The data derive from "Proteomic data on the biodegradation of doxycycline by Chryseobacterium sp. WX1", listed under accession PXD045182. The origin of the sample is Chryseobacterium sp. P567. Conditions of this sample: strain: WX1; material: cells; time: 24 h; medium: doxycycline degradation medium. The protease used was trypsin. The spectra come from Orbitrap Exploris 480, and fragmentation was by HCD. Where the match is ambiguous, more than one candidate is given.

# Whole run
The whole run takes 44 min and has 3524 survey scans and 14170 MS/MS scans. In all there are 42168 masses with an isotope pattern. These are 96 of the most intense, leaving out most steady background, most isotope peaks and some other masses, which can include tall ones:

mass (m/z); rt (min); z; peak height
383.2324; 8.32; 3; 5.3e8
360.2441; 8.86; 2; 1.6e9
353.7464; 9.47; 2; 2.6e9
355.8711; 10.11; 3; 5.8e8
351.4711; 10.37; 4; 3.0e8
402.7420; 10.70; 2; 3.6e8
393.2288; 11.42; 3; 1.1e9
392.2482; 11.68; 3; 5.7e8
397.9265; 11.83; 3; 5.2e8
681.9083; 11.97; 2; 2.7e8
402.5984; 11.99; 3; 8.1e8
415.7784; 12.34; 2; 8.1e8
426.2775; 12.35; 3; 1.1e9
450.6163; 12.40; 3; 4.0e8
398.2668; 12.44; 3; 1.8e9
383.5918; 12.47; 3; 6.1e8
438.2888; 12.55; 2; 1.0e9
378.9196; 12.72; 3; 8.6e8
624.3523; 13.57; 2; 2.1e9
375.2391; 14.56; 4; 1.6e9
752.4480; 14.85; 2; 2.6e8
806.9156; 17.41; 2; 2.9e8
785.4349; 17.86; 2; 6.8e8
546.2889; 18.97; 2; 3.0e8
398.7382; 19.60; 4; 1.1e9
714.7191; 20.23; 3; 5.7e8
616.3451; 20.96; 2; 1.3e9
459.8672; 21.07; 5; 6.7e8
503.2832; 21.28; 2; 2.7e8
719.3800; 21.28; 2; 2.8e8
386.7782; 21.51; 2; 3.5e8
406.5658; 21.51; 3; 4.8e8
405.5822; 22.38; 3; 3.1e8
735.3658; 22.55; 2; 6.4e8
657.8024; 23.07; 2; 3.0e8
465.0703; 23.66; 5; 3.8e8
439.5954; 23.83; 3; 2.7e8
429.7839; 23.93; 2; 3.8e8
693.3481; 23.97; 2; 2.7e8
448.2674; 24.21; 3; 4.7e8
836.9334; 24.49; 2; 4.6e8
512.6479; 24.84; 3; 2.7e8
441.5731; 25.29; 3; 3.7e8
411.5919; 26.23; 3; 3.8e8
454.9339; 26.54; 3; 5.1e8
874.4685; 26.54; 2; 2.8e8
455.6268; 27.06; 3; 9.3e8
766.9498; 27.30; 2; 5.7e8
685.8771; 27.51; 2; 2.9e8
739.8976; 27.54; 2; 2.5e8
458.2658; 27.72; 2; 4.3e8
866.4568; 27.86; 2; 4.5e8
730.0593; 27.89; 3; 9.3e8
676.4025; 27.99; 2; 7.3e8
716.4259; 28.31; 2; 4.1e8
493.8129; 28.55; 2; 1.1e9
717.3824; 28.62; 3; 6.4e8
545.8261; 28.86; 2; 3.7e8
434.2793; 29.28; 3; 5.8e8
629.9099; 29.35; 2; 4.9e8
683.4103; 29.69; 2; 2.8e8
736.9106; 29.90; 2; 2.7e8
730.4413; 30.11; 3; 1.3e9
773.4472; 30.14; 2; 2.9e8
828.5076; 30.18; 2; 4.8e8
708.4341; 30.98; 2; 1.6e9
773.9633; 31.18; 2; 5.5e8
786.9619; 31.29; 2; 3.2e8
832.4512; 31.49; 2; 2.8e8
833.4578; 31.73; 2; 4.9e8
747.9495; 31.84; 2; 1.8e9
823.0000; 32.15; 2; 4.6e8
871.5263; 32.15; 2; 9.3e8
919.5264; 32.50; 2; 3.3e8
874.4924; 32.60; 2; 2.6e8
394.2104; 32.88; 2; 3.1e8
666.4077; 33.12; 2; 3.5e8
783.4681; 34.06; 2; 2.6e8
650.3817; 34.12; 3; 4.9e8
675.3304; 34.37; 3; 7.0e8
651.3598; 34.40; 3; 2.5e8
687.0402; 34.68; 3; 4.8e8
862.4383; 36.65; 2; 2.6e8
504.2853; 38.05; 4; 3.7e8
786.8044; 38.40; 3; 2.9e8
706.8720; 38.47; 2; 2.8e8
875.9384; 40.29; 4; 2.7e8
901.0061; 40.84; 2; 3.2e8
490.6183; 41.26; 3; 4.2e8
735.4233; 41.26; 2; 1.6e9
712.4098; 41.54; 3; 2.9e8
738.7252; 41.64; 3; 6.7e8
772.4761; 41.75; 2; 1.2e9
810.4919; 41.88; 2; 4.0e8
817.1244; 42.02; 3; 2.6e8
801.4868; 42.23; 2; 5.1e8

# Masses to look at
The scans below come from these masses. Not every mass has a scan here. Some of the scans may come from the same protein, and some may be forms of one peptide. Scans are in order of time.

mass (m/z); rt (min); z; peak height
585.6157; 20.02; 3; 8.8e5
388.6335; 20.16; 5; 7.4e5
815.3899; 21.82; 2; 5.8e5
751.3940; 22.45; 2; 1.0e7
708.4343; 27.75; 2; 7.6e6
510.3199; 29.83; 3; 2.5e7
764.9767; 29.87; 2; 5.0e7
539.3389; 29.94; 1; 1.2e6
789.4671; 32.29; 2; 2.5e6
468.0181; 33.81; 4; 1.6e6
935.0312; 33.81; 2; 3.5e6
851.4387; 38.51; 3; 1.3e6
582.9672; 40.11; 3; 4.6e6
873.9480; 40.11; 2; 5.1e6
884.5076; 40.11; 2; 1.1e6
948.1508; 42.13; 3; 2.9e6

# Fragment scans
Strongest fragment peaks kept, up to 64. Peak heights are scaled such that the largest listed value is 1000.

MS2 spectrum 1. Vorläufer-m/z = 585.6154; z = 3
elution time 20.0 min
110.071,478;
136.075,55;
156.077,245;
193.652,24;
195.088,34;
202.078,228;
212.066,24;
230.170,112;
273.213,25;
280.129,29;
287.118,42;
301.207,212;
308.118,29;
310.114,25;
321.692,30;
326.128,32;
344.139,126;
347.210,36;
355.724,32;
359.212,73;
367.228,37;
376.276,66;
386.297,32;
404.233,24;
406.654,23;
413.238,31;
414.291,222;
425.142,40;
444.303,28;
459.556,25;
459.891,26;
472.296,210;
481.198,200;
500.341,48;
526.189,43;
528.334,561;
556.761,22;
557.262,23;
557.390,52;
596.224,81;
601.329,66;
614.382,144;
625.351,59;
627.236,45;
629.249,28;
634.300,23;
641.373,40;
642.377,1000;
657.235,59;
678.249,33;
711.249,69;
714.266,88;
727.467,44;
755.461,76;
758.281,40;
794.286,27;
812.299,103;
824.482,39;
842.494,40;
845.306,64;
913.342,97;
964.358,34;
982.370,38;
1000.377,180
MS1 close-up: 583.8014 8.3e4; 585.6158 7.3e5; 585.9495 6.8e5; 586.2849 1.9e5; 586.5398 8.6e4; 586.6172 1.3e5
Interpreted peaks: 110.07 -> Imm-H | 156.08 -> y1 | 195.09 -> int(HG) | 230.17 -> whole tag | 273.21 -> a1 | 287.12 -> y2 | 301.21 -> b1 | 310.11 -> int(DHG) | 326.13 -> y3-H2O | 344.14 -> y3 | 386.30 -> a2 | 406.65 -> y7++ | 414.29 -> b2 | 425.14 -> int(DDHG) | 481.20 -> y4 | 500.34 -> a3 | 528.33 -> b3 | 596.22 -> y5 | 614.38 -> a4 | 625.35 -> b4-NH3 | 642.38 -> b4 | 711.25 -> y6 | 727.47 -> a5 | 755.46 -> b5 | 794.29 -> y7-H2O | 812.30 -> y7 | 824.48 -> b6-H2O | 842.49 -> b6 | 913.34 -> y8 | 982.37 -> y9-H2O | 1000.38 -> y9
Assignment: [+229.1629]-ALNNLSTTDDHGMH [very strong]

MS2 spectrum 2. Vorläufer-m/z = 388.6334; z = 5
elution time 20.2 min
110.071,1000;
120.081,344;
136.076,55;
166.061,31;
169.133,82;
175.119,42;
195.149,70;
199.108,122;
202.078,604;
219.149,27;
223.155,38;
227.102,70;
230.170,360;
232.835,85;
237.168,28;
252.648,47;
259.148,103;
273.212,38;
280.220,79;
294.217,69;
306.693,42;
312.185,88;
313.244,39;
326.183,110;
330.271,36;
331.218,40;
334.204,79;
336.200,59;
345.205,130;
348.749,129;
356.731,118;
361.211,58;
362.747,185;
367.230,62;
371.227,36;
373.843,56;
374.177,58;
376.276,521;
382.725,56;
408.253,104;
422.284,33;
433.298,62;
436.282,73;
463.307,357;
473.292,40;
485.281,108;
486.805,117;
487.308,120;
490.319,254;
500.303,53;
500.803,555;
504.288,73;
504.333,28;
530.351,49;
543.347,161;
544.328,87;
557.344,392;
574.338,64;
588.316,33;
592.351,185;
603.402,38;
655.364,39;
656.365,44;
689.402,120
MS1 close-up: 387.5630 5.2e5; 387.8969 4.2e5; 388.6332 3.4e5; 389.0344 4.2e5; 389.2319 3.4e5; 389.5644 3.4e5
Interpreted peaks: 110.07 -> Imm-H | 120.08 -> Imm-F | 199.11 -> int(PE-CO) | 223.16 -> y2-H2O++ | 227.10 -> int(PE) | 230.17 -> whole tag | 294.22 -> b1++ | 334.20 -> b4+++ | 336.20 -> y4-H2O++ | 345.21 -> y4++ | 362.75 -> b2++ | 376.28 -> y1 | 436.28 -> b3++ | 463.31 -> y2 | 500.80 -> b4++ | 557.34 -> b5++ | 574.34 -> y3-H2O | 592.35 -> y3 | 689.40 -> y4
Assignment: [+229.1629]-K[+229.1629]HFELHPESK[+229.1629] [very strong]

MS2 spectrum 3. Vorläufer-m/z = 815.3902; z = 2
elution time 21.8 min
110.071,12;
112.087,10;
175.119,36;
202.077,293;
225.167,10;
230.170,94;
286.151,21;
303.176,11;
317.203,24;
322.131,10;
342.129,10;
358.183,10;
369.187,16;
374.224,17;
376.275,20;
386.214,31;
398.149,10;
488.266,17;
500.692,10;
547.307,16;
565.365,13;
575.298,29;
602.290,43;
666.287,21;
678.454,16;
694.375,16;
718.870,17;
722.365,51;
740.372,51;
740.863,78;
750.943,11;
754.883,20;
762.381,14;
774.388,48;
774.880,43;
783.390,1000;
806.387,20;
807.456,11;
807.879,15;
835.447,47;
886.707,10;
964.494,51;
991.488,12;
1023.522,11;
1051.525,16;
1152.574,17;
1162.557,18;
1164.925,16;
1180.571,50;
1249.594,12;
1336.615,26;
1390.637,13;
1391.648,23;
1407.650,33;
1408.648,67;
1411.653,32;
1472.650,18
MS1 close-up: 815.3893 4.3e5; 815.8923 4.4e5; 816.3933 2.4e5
Interpreted peaks: 112.09 -> Imm-R-NH3 | 175.12 -> y1 | 230.17 -> whole tag | 286.15 -> y2-NH3 | 303.18 -> y2 | 317.20 -> b1 | 374.22 -> b2 | 386.21 -> y3-CH4SO | 488.27 -> b3 | 547.31 -> a4 | 575.30 -> b4 | 602.29 -> y5-CH4SO | 666.29 -> y5 | 694.38 -> a5 | 722.37 -> b5 | 783.39 -> precursor-CH4SO++ | 806.39 -> precursor-H2O++ | 807.46 -> a6 | 835.45 -> b6 | 964.49 -> b7 | 991.49 -> y8-CH4SO | 1051.53 -> b8 | 1152.57 -> a9 | 1162.56 -> b9-H2O | 1180.57 -> b9
Assignment: [+229.1629]-SGNSFLESEM[+15.9949]QR [very strong]

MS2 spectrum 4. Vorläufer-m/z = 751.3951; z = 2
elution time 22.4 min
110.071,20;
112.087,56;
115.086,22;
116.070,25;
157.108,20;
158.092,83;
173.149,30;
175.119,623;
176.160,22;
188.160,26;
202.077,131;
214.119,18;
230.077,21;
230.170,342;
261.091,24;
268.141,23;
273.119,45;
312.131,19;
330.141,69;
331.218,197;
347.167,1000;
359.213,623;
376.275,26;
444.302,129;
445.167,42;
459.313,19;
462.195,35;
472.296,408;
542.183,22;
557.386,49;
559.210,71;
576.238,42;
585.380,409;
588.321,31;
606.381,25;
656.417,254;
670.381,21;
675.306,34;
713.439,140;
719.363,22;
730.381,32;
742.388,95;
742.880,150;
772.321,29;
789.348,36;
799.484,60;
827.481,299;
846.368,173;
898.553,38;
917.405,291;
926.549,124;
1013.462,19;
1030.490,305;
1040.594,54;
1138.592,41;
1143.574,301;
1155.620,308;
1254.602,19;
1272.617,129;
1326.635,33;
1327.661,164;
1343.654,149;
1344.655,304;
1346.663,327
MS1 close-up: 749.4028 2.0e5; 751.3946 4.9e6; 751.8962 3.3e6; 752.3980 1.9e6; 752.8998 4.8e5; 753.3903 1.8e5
Interpreted peaks: 112.09 -> Imm-R-NH3 | 157.11 -> y1-H2O | 158.09 -> y1-NH3 | 175.12 -> y1 | 214.12 -> int(NV) | 230.08 -> int(ND) | 230.17 -> whole tag | 273.12 -> y2-NH3 | 330.14 -> y3-NH3 | 331.22 -> a1 | 347.17 -> y3 | 359.21 -> b1 | 444.30 -> a2 | 445.17 -> y4-NH3 | 462.20 -> y4 | 472.30 -> b2 | 557.39 -> a3 | 559.21 -> y5-NH3 | 576.24 -> y5 | 585.38 -> b3 | 656.42 -> b4 | 675.31 -> y6 | 713.44 -> b5 | 742.39 -> precursor-H2O++ | 742.88 -> precursor-NH3++ | 772.32 -> y7-NH3 | 789.35 -> y7 | 799.48 -> a6 | 827.48 -> b6 | 846.37 -> y8 | 898.55 -> a7 | 917.41 -> y9 | 926.55 -> b7 | 1013.46 -> y10-NH3 | 1030.49 -> y10 | 1040.59 -> b8 | 1138.59 -> b9-NH3 | 1143.57 -> y11 | 1155.62 -> b9 | 1327.66 -> b11
Assignment: [+229.1629]-EILAGNVNDGDR [very strong]

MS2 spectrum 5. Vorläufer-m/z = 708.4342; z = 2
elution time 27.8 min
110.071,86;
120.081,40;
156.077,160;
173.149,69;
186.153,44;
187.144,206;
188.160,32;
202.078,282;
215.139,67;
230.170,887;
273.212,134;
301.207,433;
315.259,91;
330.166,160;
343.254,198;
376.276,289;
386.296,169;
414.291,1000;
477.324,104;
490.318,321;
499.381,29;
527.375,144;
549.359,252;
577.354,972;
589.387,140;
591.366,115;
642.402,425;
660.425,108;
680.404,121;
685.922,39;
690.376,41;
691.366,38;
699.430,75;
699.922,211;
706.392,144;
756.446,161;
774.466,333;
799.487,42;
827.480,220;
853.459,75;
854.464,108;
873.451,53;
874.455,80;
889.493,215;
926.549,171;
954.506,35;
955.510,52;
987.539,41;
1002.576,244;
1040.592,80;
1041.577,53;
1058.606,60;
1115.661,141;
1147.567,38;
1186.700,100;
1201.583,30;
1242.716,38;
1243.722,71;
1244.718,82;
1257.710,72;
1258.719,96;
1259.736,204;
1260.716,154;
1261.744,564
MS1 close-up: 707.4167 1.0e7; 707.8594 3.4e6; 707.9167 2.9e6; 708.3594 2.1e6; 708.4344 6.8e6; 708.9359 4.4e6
Interpreted peaks: 230.17 -> whole tag | 273.21 -> a1 | 301.21 -> b1 | 376.28 -> y1 | 386.30 -> a2 | 414.29 -> b2 | 490.32 -> y2 | 499.38 -> a3 | 527.38 -> b3 | 589.39 -> y3 | 642.40 -> b4 | 660.43 -> y4 | 699.43 -> precursor-H2O++ | 699.92 -> precursor-NH3++ | 756.45 -> b5 | 774.47 -> y5 | 799.49 -> a6 | 827.48 -> b6 | 889.49 -> y6 | 926.55 -> b7 | 1002.58 -> y7 | 1040.59 -> b8 | 1115.66 -> y8
Assignment: [+229.1629]-AIIDNAVNK[+229.1629] [very strong]

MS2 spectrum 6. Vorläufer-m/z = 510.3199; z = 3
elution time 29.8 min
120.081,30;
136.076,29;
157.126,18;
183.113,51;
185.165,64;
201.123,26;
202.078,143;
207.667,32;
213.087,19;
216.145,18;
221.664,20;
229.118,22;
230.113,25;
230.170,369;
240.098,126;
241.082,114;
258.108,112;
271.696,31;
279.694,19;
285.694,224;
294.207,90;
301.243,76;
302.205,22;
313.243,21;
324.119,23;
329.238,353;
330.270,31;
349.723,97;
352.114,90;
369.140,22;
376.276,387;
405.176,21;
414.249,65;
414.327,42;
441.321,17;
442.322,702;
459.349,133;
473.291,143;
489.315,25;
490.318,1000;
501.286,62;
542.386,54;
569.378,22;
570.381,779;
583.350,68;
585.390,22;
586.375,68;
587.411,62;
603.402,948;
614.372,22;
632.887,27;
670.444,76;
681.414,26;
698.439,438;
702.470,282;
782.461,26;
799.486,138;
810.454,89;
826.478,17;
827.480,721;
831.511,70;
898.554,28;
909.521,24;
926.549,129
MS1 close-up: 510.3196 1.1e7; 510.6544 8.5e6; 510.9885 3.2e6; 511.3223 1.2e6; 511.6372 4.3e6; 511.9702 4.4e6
Interpreted peaks: 201.12 -> int(EV-CO) | 229.12 -> int(EV) | 230.11 -> int(QE-CO) | 230.17 -> whole tag | 240.10 -> int(QE-H2O) | 258.11 -> int(QE) | 301.24 -> a1 | 302.21 -> y3++ | 329.24 -> b1 | 376.28 -> y1 | 414.33 -> a2 | 442.32 -> b2 | 473.29 -> y2-NH3 | 490.32 -> y2 | 542.39 -> a3 | 570.38 -> b3 | 585.39 -> y3-H2O | 586.38 -> y3-NH3 | 603.40 -> y3 | 670.44 -> a4 | 681.41 -> b4-NH3 | 698.44 -> b4 | 702.47 -> y4 | 799.49 -> a5 | 810.45 -> b5-NH3 | 827.48 -> b5 | 831.51 -> y5 | 898.55 -> a6 | 909.52 -> b6-NH3 | 926.55 -> b6
Assignment: [+229.1629]-VIQQEVLNK[+229.1629] [very strong]

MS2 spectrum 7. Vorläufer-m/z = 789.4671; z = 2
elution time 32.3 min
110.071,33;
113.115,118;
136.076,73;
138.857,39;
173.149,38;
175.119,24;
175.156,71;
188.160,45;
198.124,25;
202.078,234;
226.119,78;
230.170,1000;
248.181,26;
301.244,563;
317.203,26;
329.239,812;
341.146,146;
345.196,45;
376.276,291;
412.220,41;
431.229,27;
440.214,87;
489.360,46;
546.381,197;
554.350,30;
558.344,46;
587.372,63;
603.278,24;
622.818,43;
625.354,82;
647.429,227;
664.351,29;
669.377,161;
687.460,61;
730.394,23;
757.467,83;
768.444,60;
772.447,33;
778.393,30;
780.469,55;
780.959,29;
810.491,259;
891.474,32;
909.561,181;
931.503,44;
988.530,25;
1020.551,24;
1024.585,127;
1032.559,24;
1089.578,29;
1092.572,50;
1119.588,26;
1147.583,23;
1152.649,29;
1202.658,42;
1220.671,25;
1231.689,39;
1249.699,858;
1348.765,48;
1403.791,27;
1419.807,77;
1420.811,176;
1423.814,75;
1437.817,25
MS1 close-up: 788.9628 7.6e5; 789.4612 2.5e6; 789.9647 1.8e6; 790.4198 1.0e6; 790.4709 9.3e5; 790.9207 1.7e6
Interpreted peaks: 136.08 -> Imm-Y | 198.12 -> int(PQ-CO) | 226.12 -> int(PQ) | 230.17 -> whole tag | 301.24 -> a1 | 329.24 -> b1 | 341.15 -> int(PQD) | 376.28 -> y1 | 440.21 -> int(PQDV) | 489.36 -> y2 | 546.38 -> y3 | 554.35 -> b3 | 603.28 -> int(PQDVY) | 625.35 -> y9++ | 647.43 -> y4 | 669.38 -> b4 | 768.44 -> b5 | 780.47 -> precursor-H2O++ | 780.96 -> precursor-NH3++ | 810.49 -> y5 | 909.56 -> y6 | 931.50 -> b6 | 1024.59 -> y7 | 1032.56 -> b7 | 1089.58 -> b8 | 1152.65 -> y8 | 1202.66 -> b9 | 1231.69 -> y9-H2O | 1249.70 -> y9
Assignment: [+229.1629]-VPQDVYTGLK[+229.1629] [very strong]

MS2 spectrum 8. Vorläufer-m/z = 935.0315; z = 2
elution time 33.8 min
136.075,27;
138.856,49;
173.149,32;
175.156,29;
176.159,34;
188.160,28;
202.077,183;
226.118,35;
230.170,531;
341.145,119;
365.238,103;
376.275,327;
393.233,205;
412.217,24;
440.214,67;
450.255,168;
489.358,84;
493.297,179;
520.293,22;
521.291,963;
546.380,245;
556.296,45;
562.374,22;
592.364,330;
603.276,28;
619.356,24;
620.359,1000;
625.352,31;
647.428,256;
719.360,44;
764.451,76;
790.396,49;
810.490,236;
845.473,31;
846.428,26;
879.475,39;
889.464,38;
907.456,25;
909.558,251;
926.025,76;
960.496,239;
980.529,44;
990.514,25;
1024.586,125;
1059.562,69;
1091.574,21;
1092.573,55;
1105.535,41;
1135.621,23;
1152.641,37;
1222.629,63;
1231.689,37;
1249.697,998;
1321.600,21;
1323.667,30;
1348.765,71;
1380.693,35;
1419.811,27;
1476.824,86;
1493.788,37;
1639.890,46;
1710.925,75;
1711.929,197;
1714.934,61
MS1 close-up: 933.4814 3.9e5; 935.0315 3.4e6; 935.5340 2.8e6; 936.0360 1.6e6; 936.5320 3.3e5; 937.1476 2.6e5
Compared with scan 7, the neutral mass is about 291.13 Da heavier. Shared peaks include that scan's y3, y4, y5, y6, y7, y8, y9 and y9++. Moved by the same mass: scan 7's b1 to 620.36 (b4 here), b3 to 845.47 (b6 here), b4 to 960.50 (b7 here), b5 to 1059.56 (b8 here), b6 to 1222.63 (b9 here).
Interpreted peaks: 136.08 -> Imm-Y | 226.12 -> int(PQ) | 230.17 -> whole tag | 341.15 -> int(PQD) | 365.24 -> a1 | 376.28 -> y1 | 393.23 -> b1 | 440.21 -> int(VPQD) | 450.26 -> b2 | 489.36 -> y2 | 493.30 -> a3 | 521.29 -> b3 | 546.38 -> y3 | 592.36 -> a4 | 603.28 -> int(PQDVY) | 620.36 -> b4 | 625.35 -> y9++ | 647.43 -> y4 | 810.49 -> y5 | 845.47 -> b6 | 909.56 -> y6 | 926.03 -> precursor-H2O++ | 960.50 -> b7 | 1024.59 -> y7 | 1059.56 -> b8 | 1135.62 -> y8-NH3 | 1152.64 -> y8 | 1222.63 -> b9 | 1231.69 -> y9-H2O | 1249.70 -> y9 | 1323.67 -> b10 | 1348.77 -> y10 | 1380.69 -> b11 | 1419.81 -> y11 | 1476.82 -> y12 | 1493.79 -> b12
Assignment: [+229.1629]-YGAVPQDVYTGLK[+229.1629] [very strong]

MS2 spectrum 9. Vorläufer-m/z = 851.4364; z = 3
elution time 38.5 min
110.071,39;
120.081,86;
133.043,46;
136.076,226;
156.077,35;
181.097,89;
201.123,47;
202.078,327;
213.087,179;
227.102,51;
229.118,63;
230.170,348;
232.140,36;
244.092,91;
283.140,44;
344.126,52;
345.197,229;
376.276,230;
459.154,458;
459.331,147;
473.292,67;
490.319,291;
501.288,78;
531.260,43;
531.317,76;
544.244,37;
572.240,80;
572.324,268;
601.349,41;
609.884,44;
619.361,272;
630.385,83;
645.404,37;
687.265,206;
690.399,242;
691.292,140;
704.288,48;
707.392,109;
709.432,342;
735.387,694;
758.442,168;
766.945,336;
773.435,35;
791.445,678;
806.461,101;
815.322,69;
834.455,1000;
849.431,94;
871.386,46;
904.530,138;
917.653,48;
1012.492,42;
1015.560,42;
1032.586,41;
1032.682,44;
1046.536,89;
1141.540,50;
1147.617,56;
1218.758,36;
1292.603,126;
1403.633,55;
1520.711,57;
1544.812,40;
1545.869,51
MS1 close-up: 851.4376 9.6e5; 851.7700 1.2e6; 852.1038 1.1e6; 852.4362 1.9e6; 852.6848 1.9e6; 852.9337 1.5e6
Interpreted peaks: 136.08 -> Imm-Y | 201.12 -> int(DL-CO) | 213.09 -> int(PD) | 229.12 -> int(DL) | 230.17 -> whole tag | 244.09 -> int(DQ) | 344.13 -> int(PDM) | 345.20 -> b1 | 376.28 -> y1 | 459.15 -> int(PDMD) | 473.29 -> a3 | 490.32 -> y2 | 501.29 -> b3 | 572.24 -> int(PDMDL) | 572.32 -> b4 | 601.35 -> y3-H2O | 619.36 -> y3 | 687.27 -> int(PDMDLD) | 690.40 -> y4 | 707.39 -> a5 | 735.39 -> b5 | 773.44 -> y5-H2O | 791.45 -> y5 | 806.46 -> a6 | 834.46 -> b6 | 904.53 -> y6 | 1015.56 -> y7-NH3 | 1032.59 -> y7 | 1046.54 -> b8 | 1147.62 -> y8 | 1292.60 -> b10 | 1520.71 -> b12
Assignment: [+229.1629]-N[+0.9840]GVAYVPDMDLDQITAENK[+229.1629] [very strong]

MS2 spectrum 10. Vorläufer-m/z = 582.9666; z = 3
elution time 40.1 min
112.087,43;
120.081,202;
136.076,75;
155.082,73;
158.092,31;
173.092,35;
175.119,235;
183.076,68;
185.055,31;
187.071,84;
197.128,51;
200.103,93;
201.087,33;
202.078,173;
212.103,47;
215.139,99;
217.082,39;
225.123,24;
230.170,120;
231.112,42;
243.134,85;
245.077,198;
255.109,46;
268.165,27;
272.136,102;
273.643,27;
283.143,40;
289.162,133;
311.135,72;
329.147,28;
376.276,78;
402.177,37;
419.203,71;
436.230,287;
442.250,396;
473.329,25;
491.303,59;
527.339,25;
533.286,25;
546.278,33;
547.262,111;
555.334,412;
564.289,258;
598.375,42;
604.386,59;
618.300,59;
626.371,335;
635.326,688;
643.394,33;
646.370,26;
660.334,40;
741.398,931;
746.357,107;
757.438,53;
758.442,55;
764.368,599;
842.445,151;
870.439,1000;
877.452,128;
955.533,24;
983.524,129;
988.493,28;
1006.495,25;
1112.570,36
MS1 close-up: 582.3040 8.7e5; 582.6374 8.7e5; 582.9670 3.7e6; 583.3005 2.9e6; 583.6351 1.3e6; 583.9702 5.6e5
Interpreted peaks: 112.09 -> Imm-R-NH3 | 120.08 -> Imm-F | 158.09 -> y1-NH3 | 173.09 -> int(EA-CO) | 175.12 -> y1 | 183.08 -> int(EA-H2O) | 187.07 -> int(AD) | 200.10 -> int(AQ) | 201.09 -> int(EA) | 215.14 -> int(EL-CO) | 217.08 -> int(DE-CO) | 225.12 -> int(EL-H2O) | 230.17 -> whole tag | 243.13 -> int(EL) | 245.08 -> int(DE) | 272.14 -> y2-NH3 | 289.16 -> y2 | 311.14 -> int(EAQ-H2O) | 329.15 -> int(EAQ) | 419.20 -> y3-NH3 | 436.23 -> y3 | 442.25 -> b2 | 527.34 -> a3 | 546.28 -> y4-H2O | 547.26 -> y4-NH3 | 555.33 -> b3 | 564.29 -> y4 | 598.38 -> a4 | 618.30 -> y5-NH3 | 626.37 -> b4 | 635.33 -> y5 | 741.40 -> b5 | 746.36 -> y6-H2O | 764.37 -> y6 | 842.45 -> a6 | 870.44 -> b6 | 877.45 -> y7 | 955.53 -> a7 | 983.52 -> b7 | 988.49 -> y8-H2O | 1006.50 -> y8 | 1112.57 -> b8
Assignment: [+229.1629]-PDLADELEAQFNR [very strong]

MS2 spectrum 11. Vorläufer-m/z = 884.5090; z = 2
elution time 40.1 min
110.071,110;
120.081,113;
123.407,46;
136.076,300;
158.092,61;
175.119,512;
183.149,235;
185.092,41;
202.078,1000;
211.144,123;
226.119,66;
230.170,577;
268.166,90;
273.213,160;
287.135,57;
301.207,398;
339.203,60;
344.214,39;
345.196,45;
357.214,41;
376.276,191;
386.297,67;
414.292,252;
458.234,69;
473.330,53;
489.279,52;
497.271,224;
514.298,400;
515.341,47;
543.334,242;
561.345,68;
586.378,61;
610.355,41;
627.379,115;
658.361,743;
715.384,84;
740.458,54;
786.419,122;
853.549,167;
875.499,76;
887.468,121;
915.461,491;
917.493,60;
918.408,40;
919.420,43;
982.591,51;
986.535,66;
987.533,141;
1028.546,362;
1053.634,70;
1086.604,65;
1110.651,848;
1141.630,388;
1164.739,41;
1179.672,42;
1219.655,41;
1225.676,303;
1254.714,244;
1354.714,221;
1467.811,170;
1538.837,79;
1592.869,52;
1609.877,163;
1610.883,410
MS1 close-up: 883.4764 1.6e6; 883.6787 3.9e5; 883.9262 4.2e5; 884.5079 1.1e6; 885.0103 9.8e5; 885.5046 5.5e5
Interpreted peaks: 158.09 -> y1-NH3 | 175.12 -> y1 | 183.15 -> int(IP-CO) | 211.14 -> int(IP) | 230.17 -> whole tag | 273.21 -> a1 | 287.14 -> y2-NH3 | 301.21 -> b1 | 386.30 -> a2 | 414.29 -> b2 | 497.27 -> y4-NH3 | 514.30 -> y4 | 515.34 -> a3 | 543.33 -> b3 | 610.36 -> y5-NH3 | 627.38 -> y5 | 658.36 -> b4 | 715.38 -> b5 | 786.42 -> b6 | 853.55 -> y7 | 875.50 -> precursor-H2O++ | 887.47 -> a7 | 915.46 -> b7 | 982.59 -> y8 | 1028.55 -> b8 | 1053.63 -> y9 | 1110.65 -> y10 | 1141.63 -> b9 | 1225.68 -> y11 | 1254.71 -> b10 | 1354.71 -> y12 | 1467.81 -> y13
Assignment: [+229.1629]-ALEN[+0.9840]GAEIIIPLER [very strong]

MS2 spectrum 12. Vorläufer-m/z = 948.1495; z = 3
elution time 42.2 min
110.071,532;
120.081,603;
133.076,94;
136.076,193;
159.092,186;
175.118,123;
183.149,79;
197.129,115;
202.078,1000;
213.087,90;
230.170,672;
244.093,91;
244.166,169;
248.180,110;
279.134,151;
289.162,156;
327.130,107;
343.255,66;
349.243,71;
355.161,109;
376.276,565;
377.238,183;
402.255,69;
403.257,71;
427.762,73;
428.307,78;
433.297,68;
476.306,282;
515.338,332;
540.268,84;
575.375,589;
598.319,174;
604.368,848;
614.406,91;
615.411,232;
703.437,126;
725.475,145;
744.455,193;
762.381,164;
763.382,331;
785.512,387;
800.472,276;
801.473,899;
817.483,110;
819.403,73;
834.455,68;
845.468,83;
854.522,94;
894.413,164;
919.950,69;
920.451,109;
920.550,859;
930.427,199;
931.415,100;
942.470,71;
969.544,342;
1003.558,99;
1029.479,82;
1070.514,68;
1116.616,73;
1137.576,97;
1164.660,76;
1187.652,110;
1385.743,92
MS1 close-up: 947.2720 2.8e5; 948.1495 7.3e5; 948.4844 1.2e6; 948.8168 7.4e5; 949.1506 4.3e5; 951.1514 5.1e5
Interpreted peaks: 110.07 -> Imm-H | 120.08 -> Imm-F | 159.09 -> Imm-W | 230.17 -> whole tag | 349.24 -> a1 | 376.28 -> y1 | 377.24 -> b1 | 476.31 -> b2 | 575.38 -> b3 | 604.37 -> y3 | 703.44 -> y4 | 785.51 -> b5 | 817.48 -> y5 | 819.40 -> b12++ | 920.45 -> b14++ | 942.47 -> precursor-NH3+++ | 1003.56 -> y6 | 1029.48 -> y15++ | 1070.51 -> b16++ | 1385.74 -> b10
Assignment: [+229.1629]-FVVPIPDN[+0.9840]WSHDSDWNVPMK[+229.1629] [moderate] / [+229.1629]-FVVPIPDNWSHDSDWNVPMK[+229.1629] selected as M+1 [very weak]
A deamidated peptide is hard to tell from a heavier isotope of the unmodified one.

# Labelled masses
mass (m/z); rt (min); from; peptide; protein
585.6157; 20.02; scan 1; [+229.1629]-ALNNLSTTDDHGMH; Aminopeptidase (A0A411DMC9)
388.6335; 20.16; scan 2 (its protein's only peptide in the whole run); [+229.1629]-K[+229.1629]HFELHPESK[+229.1629]; T9SS C-terminal target domain-containing protein (A0AAD1DUL3) (rests on one peptide)
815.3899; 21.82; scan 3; [+229.1629]-SGNSFLESEM[+15.9949]QR; Aminopeptidase (A0A411DMC9)
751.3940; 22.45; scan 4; [+229.1629]-EILAGNVNDGDR; clpB
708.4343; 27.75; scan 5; [+229.1629]-AIIDNAVNK[+229.1629]; Aminopeptidase (A0A411DMC9)
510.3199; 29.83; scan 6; [+229.1629]-VIQQEVLNK[+229.1629]; clpB
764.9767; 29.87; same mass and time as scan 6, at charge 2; [+229.1629]-VIQQEVLNK[+229.1629]; clpB
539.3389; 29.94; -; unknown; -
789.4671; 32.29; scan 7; [+229.1629]-VPQDVYTGLK[+229.1629]; Aminopeptidase (A0A411DMC9)
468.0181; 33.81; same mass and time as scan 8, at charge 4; [+229.1629]-YGAVPQDVYTGLK[+229.1629]; Aminopeptidase (A0A411DMC9)
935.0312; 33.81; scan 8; [+229.1629]-YGAVPQDVYTGLK[+229.1629]; Aminopeptidase (A0A411DMC9)
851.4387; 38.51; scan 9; [+229.1629]-N[+0.9840]GVAYVPDMDLDQITAENK[+229.1629]; Aminopeptidase (A0A411DMC9)
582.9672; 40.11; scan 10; [+229.1629]-PDLADELEAQFNR; Aldehyde dehydrogenase family protein (A0AAD0YX26)
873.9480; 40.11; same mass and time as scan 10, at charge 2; [+229.1629]-PDLADELEAQFNR; Aldehyde dehydrogenase family protein (A0AAD0YX26)
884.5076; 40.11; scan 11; [+229.1629]-ALEN[+0.9840]GAEIIIPLER; Aldehyde dehydrogenase family protein (A0AAD0YX26)
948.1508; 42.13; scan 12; [+229.1629]-FVVPIPDN[+0.9840]WSHDSDWNVPMK[+229.1629] (uncertain); Aminopeptidase (A0A411DMC9)

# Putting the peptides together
- Scans 1, 3, 5, 7, 8, 9 and 12: 7 peptides of Aminopeptidase (EU348_10080, A0A411DMC9, Chryseobacterium indologenes). These scans cover residues 65-76, 126-138, 231-250, 254-262, 281-299 and 320-333 of its 400 residues.
- Scans 4 and 6: 2 peptides of Chaperone protein ClpB (clpB, A0A411DSM7, Chryseobacterium indologenes). These scans cover residues 823-831 and 835-846 of its 863 residues.
- Scans 10 and 11: 2 peptides of Aldehyde dehydrogenase family protein (EG352_12460, A0AAD0YX26, Chryseobacterium indologenes). These scans cover residues 286-312 of its 430 residues.